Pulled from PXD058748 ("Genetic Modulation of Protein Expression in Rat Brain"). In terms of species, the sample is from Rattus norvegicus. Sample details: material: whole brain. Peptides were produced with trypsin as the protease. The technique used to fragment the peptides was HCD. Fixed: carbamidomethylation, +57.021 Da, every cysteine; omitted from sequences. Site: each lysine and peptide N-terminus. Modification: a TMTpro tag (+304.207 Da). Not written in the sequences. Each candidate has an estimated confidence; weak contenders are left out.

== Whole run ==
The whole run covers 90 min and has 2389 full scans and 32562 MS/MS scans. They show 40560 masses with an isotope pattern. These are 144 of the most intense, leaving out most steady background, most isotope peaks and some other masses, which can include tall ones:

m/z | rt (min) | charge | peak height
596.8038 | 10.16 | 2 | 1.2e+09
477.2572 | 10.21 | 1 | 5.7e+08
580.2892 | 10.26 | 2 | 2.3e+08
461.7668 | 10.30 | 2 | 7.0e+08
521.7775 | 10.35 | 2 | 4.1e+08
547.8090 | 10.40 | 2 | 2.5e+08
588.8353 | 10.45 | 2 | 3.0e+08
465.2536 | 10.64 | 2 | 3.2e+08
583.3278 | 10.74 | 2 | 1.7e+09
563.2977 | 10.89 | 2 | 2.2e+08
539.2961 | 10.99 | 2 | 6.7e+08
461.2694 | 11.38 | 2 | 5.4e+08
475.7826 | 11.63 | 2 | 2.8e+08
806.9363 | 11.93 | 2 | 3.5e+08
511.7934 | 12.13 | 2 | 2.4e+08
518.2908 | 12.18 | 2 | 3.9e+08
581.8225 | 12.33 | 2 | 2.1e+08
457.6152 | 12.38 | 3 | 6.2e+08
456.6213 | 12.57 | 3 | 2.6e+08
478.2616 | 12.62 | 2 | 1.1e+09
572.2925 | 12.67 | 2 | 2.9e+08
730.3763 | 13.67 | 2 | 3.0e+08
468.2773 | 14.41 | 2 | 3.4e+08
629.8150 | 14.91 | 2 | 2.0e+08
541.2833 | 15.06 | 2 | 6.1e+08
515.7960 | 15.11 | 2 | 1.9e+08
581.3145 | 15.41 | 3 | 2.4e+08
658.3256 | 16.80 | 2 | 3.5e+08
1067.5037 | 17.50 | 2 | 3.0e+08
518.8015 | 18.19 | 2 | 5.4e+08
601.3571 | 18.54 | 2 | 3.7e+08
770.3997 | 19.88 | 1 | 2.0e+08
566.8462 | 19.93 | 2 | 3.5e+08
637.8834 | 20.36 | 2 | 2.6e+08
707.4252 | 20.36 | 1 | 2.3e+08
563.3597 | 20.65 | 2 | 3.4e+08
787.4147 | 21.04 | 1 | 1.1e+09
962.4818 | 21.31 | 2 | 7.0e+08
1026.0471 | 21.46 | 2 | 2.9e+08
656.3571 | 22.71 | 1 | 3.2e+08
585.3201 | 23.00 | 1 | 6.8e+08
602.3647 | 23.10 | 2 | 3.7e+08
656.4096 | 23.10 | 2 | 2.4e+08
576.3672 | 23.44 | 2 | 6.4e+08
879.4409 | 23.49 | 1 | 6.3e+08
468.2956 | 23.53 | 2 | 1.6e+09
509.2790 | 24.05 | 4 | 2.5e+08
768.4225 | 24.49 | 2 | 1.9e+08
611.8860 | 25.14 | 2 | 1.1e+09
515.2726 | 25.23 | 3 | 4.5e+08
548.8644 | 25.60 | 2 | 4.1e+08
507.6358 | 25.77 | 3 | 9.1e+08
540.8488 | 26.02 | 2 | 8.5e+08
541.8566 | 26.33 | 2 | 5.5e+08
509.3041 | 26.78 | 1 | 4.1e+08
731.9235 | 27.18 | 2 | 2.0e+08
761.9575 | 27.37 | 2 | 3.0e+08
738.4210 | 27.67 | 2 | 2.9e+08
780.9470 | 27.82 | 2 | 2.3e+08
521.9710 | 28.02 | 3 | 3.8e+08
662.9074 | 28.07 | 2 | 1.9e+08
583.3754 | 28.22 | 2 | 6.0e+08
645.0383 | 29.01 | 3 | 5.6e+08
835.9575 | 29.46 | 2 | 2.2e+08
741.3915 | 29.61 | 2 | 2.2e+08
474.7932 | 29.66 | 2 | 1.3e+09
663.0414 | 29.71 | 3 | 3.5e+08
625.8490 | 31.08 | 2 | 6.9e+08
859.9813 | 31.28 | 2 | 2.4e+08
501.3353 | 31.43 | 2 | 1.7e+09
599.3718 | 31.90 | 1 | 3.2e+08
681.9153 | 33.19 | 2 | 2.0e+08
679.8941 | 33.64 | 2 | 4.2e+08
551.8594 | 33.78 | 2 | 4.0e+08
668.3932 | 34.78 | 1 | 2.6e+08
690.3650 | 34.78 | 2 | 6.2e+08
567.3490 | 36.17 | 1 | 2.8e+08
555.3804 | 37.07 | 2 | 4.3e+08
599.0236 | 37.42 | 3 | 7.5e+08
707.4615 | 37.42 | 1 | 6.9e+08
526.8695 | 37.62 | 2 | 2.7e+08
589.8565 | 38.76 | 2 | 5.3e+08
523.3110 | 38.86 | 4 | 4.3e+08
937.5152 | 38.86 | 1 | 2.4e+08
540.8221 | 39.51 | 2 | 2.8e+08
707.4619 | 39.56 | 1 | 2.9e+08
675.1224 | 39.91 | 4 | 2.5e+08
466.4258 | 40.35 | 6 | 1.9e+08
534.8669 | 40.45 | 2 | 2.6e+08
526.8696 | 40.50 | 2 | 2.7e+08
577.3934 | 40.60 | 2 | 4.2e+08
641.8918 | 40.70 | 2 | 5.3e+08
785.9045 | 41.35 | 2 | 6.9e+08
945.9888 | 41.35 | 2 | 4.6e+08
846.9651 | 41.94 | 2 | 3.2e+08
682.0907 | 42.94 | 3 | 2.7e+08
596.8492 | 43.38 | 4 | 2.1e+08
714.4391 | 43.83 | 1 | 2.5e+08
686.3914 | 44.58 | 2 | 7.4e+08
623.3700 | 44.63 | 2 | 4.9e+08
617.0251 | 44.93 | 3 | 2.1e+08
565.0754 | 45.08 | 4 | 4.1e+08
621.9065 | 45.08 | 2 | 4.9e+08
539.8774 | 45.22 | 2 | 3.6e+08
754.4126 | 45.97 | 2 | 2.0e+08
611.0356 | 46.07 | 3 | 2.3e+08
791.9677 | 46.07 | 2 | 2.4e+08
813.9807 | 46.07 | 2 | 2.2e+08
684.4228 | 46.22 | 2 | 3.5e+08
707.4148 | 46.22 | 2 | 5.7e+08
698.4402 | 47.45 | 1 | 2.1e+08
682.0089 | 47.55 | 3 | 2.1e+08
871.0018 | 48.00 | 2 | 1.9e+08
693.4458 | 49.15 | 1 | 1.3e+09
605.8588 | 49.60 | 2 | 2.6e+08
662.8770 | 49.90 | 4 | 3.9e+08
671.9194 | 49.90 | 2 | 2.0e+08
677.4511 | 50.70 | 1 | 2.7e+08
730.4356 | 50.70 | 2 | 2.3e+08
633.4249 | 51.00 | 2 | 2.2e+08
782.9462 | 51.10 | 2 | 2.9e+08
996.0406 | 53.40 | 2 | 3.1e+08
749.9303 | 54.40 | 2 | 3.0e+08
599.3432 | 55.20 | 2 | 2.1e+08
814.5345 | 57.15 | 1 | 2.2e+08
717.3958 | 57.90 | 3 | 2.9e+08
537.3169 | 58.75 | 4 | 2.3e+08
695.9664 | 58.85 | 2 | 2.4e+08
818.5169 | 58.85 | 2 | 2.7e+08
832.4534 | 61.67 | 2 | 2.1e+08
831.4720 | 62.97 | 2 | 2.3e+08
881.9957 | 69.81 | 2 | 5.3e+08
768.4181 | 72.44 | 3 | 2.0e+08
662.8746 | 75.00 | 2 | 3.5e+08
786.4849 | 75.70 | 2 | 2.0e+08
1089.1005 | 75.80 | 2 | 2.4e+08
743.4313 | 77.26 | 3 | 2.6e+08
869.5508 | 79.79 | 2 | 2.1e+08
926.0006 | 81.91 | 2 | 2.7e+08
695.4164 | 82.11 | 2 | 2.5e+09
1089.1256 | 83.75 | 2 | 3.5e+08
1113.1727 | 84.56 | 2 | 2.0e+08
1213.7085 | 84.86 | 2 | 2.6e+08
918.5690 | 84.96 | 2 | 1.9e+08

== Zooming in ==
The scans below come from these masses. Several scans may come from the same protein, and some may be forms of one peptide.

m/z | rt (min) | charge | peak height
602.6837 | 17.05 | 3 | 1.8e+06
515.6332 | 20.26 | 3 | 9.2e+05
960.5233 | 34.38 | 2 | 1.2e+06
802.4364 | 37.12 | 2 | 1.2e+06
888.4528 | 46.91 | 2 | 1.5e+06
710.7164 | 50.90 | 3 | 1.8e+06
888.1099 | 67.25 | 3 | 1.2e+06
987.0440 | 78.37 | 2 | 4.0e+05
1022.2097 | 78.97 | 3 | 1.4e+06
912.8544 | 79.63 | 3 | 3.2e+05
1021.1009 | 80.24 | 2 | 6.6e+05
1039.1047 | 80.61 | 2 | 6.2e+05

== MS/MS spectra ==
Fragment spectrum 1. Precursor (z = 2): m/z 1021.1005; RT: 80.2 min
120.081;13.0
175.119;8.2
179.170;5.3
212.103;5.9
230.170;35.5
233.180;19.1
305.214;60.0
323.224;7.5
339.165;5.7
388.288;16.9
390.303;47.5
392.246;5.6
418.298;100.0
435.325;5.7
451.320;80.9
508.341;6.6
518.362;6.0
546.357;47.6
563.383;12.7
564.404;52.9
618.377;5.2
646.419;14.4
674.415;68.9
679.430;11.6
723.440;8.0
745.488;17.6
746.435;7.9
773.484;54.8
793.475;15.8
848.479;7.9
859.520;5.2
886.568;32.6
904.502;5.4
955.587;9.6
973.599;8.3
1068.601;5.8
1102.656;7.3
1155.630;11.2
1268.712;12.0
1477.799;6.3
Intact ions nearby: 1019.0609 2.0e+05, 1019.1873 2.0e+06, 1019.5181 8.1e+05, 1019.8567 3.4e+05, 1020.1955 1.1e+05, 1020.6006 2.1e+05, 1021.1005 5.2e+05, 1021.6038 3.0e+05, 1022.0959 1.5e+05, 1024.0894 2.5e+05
Leading candidate: LQQVLSFQNDLK
ID confidence: very high, 99%
Source protein: Spectrin repeat containing nuclear envelope protein 1 (Syne1, A0ABK0LEP2)
What each peak is:
120.081  imm. F
305.214  intact tag
390.303  a1
418.298  b1
451.320  y1
518.362  a2
546.357  b2
564.404  y2
646.419  a3
674.415  b3
679.430  y3
745.488  a4
773.484  b4
793.475  y4
886.568  b5
904.502  y5-NH3
955.587  b6-H2O
973.599  b6
1068.601  y6
1102.656  b7-H2O
1155.630  y7
1268.712  y8
1477.799  b10

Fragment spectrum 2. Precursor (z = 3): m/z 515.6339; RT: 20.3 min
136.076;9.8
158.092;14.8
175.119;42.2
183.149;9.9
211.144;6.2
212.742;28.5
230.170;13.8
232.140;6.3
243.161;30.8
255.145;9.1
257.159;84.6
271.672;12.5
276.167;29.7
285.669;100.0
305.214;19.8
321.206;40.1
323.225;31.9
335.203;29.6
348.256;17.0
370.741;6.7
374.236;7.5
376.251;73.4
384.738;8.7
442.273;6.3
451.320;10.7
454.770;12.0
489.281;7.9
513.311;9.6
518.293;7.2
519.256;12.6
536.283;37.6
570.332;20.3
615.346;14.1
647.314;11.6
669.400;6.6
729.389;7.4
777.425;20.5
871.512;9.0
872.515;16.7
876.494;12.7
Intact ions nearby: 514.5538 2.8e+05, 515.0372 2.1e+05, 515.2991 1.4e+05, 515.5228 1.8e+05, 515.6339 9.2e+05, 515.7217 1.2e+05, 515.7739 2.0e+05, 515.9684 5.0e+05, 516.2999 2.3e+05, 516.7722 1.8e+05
Leading candidate: AHGVVIQPTYR
ID confidence: very high, 99%
Source protein: Cd200 molecule (Cd200, A0A1W2Q5Z8)
What each peak is:
136.076  imm. Y
158.092  y1-NH3
175.119  y1
257.159  b2++
285.669  b3++
305.214  intact tag
335.203  b4++
348.256  a1
376.251  b1
384.738  b5++
513.311  b2
519.256  y4-NH3
536.283  y4
570.332  b3
647.314  y5-NH3
669.400  b4
777.425  y6
876.494  y7

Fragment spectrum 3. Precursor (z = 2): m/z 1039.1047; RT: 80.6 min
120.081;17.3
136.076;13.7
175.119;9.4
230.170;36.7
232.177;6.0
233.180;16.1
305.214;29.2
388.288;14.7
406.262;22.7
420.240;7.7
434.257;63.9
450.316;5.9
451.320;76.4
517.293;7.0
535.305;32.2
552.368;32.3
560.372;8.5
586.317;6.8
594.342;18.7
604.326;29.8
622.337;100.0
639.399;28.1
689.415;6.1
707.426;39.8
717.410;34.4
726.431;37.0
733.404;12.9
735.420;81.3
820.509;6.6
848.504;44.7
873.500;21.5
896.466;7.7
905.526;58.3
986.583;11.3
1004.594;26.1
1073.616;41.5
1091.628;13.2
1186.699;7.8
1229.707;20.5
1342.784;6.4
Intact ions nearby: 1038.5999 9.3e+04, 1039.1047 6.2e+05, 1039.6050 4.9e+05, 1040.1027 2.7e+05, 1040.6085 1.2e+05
Leading candidate: ETSIIGVSLFSSTK
ID confidence: very high, 99%
Source protein: Quinone oxidoreductase (Cryz, Q6AYT0)
What each peak is:
120.081  imm. F
305.214  intact tag
406.262  a1
434.257  b1
451.320  y1
517.293  b2-H2O
535.305  b2
552.368  y2
594.342  a3
604.326  b3-H2O
622.337  b3
639.399  y3
707.426  a4
717.410  b4-H2O
726.431  y4
735.420  b4
820.509  a5
848.504  b5
873.500  y5
905.526  b6
986.583  y6
1004.594  b7
1073.616  y7
1091.628  b8
1186.699  b9-H2O
1229.707  y9
1342.784  y10

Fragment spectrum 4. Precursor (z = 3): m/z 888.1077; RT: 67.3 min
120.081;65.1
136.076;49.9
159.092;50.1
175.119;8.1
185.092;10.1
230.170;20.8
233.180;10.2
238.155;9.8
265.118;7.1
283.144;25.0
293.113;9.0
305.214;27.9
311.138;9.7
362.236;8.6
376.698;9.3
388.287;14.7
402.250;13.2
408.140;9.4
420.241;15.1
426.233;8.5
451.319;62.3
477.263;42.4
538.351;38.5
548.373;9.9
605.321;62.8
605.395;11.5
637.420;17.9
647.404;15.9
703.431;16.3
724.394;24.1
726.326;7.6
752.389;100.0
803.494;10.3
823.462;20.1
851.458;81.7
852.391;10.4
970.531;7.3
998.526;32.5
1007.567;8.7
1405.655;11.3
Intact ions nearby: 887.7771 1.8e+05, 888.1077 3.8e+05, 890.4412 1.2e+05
Leading candidate: GDQFVFYEDWGETM[Oxidation]VSK
ID confidence: very high, 99%
Source protein: Acylamino-acid-releasing enzyme (Apeh, P13676)
What each peak is:
120.081  imm. F
136.076  imm. Y
159.092  imm. W
265.118  internal YE-CO
283.144  internal FY-CO
293.113  internal YE
305.214  intact tag
311.138  internal FY
362.236  b1
408.140  internal YED
451.319  y1
477.263  b2
538.351  y2
605.321  b3
637.420  y3
724.394  a4
752.389  b4
823.462  a5
851.458  b5
970.531  a6
998.526  b6
1007.567  y7-CH4SO
1405.655  b9

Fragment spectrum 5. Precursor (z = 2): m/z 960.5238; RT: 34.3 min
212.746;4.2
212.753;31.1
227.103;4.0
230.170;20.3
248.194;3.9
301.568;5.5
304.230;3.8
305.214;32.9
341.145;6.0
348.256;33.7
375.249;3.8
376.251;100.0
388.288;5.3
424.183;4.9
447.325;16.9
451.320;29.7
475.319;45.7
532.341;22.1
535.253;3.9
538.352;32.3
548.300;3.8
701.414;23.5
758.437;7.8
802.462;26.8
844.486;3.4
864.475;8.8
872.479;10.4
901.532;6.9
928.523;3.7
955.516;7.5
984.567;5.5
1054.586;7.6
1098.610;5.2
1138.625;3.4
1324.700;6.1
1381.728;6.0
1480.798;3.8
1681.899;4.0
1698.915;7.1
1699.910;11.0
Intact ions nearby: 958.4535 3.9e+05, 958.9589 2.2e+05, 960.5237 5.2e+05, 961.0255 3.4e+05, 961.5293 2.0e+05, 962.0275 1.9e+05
Leading candidate: AVGPENM[Oxidation]VTYSK
ID confidence: very high, 99%
Source protein: Cd200 molecule (Cd200, A0A1W2Q5Z8)
What each peak is:
227.103  internal PE
305.214  intact tag
341.145  internal PEN
348.256  a1
376.251  b1
447.325  a2
451.320  y1
475.319  b2
532.341  b3
538.352  y2
701.414  y3
758.437  b5
802.462  y4
844.486  a6
872.479  b6
901.532  y5
928.523  precursor-CH4SO++
955.516  b7-CH4SO
984.567  y6-CH4SO
1054.586  b8-CH4SO
1098.610  y7-CH4SO
1324.700  y9-CH4SO
1381.728  y10-CH4SO
1480.798  y11-CH4SO

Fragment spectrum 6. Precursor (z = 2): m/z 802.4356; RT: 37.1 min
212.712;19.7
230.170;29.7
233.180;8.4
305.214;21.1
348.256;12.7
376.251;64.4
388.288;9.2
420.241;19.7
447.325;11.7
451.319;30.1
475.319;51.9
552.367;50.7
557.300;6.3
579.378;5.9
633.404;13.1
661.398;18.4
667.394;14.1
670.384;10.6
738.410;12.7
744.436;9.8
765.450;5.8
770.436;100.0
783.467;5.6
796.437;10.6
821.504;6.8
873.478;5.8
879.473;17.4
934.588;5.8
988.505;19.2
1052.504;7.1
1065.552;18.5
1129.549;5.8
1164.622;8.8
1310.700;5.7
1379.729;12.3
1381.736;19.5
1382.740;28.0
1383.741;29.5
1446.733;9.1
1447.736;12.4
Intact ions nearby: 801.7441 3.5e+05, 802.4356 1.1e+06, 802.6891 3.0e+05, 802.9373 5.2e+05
Leading candidate: AVWM[Oxidation]EDTK
ID confidence: very high, 99%
Source protein: Acyl-CoA thioesterase 9 (Acot9, F7ETS0)
What each peak is:
305.214  intact tag
348.256  a1
376.251  b1
447.325  a2
451.319  y1
475.319  b2
552.367  y2
633.404  a3
661.398  b3
667.394  y3
744.436  b4-CH4SO
770.436  precursor-CH4SO++
796.437  y4
873.478  b5-CH4SO
879.473  y5-CH4SO
988.505  b6-CH4SO
1052.504  b6
1065.552  y6-CH4SO
1129.549  y6
1164.622  y7-CH4SO

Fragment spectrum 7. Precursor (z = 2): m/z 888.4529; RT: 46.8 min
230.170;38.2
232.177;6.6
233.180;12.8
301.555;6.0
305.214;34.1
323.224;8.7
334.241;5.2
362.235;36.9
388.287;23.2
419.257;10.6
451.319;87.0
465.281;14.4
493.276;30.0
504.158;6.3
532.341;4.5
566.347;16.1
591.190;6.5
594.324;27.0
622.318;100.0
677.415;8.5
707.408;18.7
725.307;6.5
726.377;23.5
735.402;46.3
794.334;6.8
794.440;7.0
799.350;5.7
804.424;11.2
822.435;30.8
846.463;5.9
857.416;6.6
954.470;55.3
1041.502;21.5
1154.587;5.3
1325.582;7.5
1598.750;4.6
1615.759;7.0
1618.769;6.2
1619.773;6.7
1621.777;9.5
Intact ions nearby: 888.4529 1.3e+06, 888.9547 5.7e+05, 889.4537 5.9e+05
Leading candidate: GMEISPMCDK
ID confidence: very high, 99%
Source protein: 3',5'-cyclic-AMP phosphodiesterase 4B (Pde4b, P14646) (or a close relative)
What each peak is:
305.214  intact tag
334.241  a1
362.235  b1
451.319  y1
465.281  a2
493.276  b2
504.158  internal PMCD
566.347  y2
594.324  a3
622.318  b3
707.408  a4
726.377  y3
735.402  b4
794.440  a5
804.424  b5-H2O
822.435  b5
857.416  y4
954.470  y5
1041.502  y6
1154.587  y7
1325.582  b9

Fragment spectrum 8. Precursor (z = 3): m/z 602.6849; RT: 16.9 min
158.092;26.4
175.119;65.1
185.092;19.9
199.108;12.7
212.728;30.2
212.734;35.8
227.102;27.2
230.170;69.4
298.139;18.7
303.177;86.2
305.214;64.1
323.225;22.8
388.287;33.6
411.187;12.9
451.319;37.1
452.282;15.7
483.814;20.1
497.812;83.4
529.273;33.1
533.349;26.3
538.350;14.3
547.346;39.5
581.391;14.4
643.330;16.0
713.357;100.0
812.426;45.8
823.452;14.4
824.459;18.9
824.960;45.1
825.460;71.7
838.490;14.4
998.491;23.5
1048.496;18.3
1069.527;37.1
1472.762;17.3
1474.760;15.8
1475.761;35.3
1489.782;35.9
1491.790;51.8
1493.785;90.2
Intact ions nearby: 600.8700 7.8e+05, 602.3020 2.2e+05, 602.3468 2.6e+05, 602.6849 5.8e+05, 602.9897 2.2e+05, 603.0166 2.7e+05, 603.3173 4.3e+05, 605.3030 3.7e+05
Leading candidate: KAGEVPSPEAGR
ID confidence: very high, 99%
Source protein: Mitochondrial fission process protein 1 (Mtfp1, A0ABK0M5K9)
What each peak is:
158.092  y1-NH3
175.119  y1
298.139  internal PEA
303.177  y3
305.214  intact tag
411.187  internal PSPE
497.812  b4++
529.273  y5
547.346  b5++
713.357  y7
812.426  y8
998.491  y10
1069.527  y11

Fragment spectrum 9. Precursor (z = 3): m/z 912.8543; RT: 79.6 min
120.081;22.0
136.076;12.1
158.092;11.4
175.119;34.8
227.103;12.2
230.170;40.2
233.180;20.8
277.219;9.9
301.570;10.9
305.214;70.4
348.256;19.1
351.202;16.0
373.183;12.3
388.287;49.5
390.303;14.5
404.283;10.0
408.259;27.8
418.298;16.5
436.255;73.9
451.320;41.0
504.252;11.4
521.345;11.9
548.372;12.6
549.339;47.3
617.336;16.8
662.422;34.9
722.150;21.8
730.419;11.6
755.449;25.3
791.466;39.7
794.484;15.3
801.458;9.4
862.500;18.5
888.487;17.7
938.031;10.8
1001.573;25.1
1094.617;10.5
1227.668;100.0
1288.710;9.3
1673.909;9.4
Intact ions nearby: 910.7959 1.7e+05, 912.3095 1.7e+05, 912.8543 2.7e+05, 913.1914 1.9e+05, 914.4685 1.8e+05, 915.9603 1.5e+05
Leading candidate: MLLEASQKPELSALINNTR
ID confidence: very high, 99%
Source protein: Protein SERAC1 (Serac1, A0ABK0L0E4)
What each peak is:
158.092  y1-NH3
175.119  y1
227.103  internal PE
305.214  intact tag
373.183  y3-NH3
408.259  a1
436.255  b1
504.252  y4
521.345  a2
549.339  b2
617.336  y5
662.422  b3
730.419  y6
755.449  b8++
791.466  b4
801.458  y7
862.500  b5
888.487  y8
938.031  y14++
1001.573  y9
1094.617  y17++
1227.668  y11

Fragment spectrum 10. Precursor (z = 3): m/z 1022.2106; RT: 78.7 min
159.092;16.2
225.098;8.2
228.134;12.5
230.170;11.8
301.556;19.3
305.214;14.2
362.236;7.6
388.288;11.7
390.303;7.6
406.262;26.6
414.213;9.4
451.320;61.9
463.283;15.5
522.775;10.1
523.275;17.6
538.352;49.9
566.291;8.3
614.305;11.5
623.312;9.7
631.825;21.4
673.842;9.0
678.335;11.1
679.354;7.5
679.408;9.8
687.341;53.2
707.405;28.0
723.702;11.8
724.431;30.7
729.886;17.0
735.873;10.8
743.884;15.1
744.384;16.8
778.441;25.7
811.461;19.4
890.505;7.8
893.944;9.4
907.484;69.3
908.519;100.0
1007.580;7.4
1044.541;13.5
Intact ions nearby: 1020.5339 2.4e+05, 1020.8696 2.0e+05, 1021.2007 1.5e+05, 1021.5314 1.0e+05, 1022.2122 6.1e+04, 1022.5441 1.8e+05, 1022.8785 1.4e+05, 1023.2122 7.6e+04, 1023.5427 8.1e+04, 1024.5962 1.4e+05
Leading candidate: TGPFAEHSNQLWNISAVPSWSK
ID confidence: very high, 99%
Source protein: Serine/threonine-protein phosphatase 2A activator (Ptpa, A0ABK0L0P6)
What each peak is:
159.092  imm. W
225.098  internal HS
228.134  internal NI
305.214  intact tag
406.262  b1
414.213  internal LWN
451.320  y1
463.283  b2
522.775  b7++
538.352  y2
566.291  b8++
614.305  b9-H2O++
623.312  b9++
678.335  b10-H2O++
679.408  a4
687.341  b10++
707.405  b4
724.431  y3
743.884  b11++
744.384  b11++ iso1
778.441  b5
811.461  y4
890.505  y5-H2O
893.944  b13++
907.484  b6
908.519  y5
1007.580  y6
1044.541  b7

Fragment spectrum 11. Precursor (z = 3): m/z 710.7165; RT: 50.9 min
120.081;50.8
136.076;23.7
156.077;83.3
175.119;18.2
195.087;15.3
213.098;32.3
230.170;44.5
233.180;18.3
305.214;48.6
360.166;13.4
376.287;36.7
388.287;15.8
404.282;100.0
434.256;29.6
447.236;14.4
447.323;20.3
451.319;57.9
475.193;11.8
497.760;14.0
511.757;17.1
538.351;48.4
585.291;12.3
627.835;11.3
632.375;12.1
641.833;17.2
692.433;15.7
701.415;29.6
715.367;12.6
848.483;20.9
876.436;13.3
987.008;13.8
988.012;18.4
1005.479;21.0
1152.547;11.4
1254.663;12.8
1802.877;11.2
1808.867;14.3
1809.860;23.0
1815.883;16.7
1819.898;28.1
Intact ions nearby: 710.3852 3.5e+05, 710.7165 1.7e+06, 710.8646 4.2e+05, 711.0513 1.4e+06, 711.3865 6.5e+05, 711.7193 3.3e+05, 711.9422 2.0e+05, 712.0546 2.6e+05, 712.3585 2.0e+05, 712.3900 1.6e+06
Leading candidate: ETSRDEFIFYSK
ID confidence: very high, 99%
Source protein: Uridine-cytidine kinase (Uckl1, A0A8I6GA89)
What each peak is:
120.081  imm. F
136.076  imm. Y
305.214  intact tag
434.256  b1
447.236  b5++
451.319  y1
511.757  b6++
538.351  y2
585.291  b7++
641.833  b8++
701.415  y3
715.367  b9++
848.483  y4
876.436  b5-NH3
1005.479  b6-NH3
1152.547  b7-NH3

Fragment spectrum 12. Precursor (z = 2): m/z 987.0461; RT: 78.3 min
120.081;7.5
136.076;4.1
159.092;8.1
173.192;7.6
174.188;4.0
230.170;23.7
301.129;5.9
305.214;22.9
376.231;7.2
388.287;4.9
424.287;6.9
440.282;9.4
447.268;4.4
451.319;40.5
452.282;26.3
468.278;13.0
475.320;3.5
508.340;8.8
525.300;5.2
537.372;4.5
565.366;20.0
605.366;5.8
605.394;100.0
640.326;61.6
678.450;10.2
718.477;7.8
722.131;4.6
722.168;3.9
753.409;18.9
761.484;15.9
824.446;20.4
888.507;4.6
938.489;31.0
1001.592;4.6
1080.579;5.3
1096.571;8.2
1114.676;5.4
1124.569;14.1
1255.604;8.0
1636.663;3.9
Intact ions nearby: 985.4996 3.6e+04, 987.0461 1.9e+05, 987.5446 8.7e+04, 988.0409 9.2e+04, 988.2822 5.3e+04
Leading candidate: YGDLANWMIPGK
ID confidence: very high, 99%
Source protein: Succinyl-CoA:3-ketoacid coenzyme A transferase 1, mitochondrial (Oxct1, B2GV06)
What each peak is:
136.076  imm. Y
159.092  imm. W
301.129  internal NW
305.214  intact tag
440.282  a1
451.319  y1
468.278  b1
508.340  y2
525.300  b2
605.394  y3
640.326  b3
718.477  y4
753.409  b4
824.446  b5
938.489  b6
1096.571  a7
1124.569  b7
1255.604  b8

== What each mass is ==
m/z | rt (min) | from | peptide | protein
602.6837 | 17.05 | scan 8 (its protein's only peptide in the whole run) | KAGEVPSPEAGR | Mtfp1 (rests on one peptide)
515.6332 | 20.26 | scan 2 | AHGVVIQPTYR | Cd200
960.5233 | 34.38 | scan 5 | AVGPENM[Oxidation]VTYSK | Cd200
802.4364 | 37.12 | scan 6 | AVWM[Oxidation]EDTK | Acot9
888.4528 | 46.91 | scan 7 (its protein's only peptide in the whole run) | GMEISPMCDK | Pde4b (or a close relative) (rests on one peptide)
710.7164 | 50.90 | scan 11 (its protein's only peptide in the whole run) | ETSRDEFIFYSK | Uckl1 (rests on one peptide)
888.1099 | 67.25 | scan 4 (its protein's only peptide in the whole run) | GDQFVFYEDWGETM[Oxidation]VSK | Apeh (rests on one peptide)
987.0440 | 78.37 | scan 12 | YGDLANWMIPGK | Oxct1
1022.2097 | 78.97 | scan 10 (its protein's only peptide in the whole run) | TGPFAEHSNQLWNISAVPSWSK | Ptpa (rests on one peptide)
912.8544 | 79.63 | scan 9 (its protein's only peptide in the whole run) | MLLEASQKPELSALINNTR | Serac1 (rests on one peptide)
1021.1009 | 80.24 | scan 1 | LQQVLSFQNDLK | Syne1
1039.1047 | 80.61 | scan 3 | ETSIIGVSLFSSTK | Cryz

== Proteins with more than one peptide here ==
- Scans 2 and 5: 2 peptides of Cd200 molecule (Cd200, A0A1W2Q5Z8). These scans cover residues 101-123 of its 310 residues.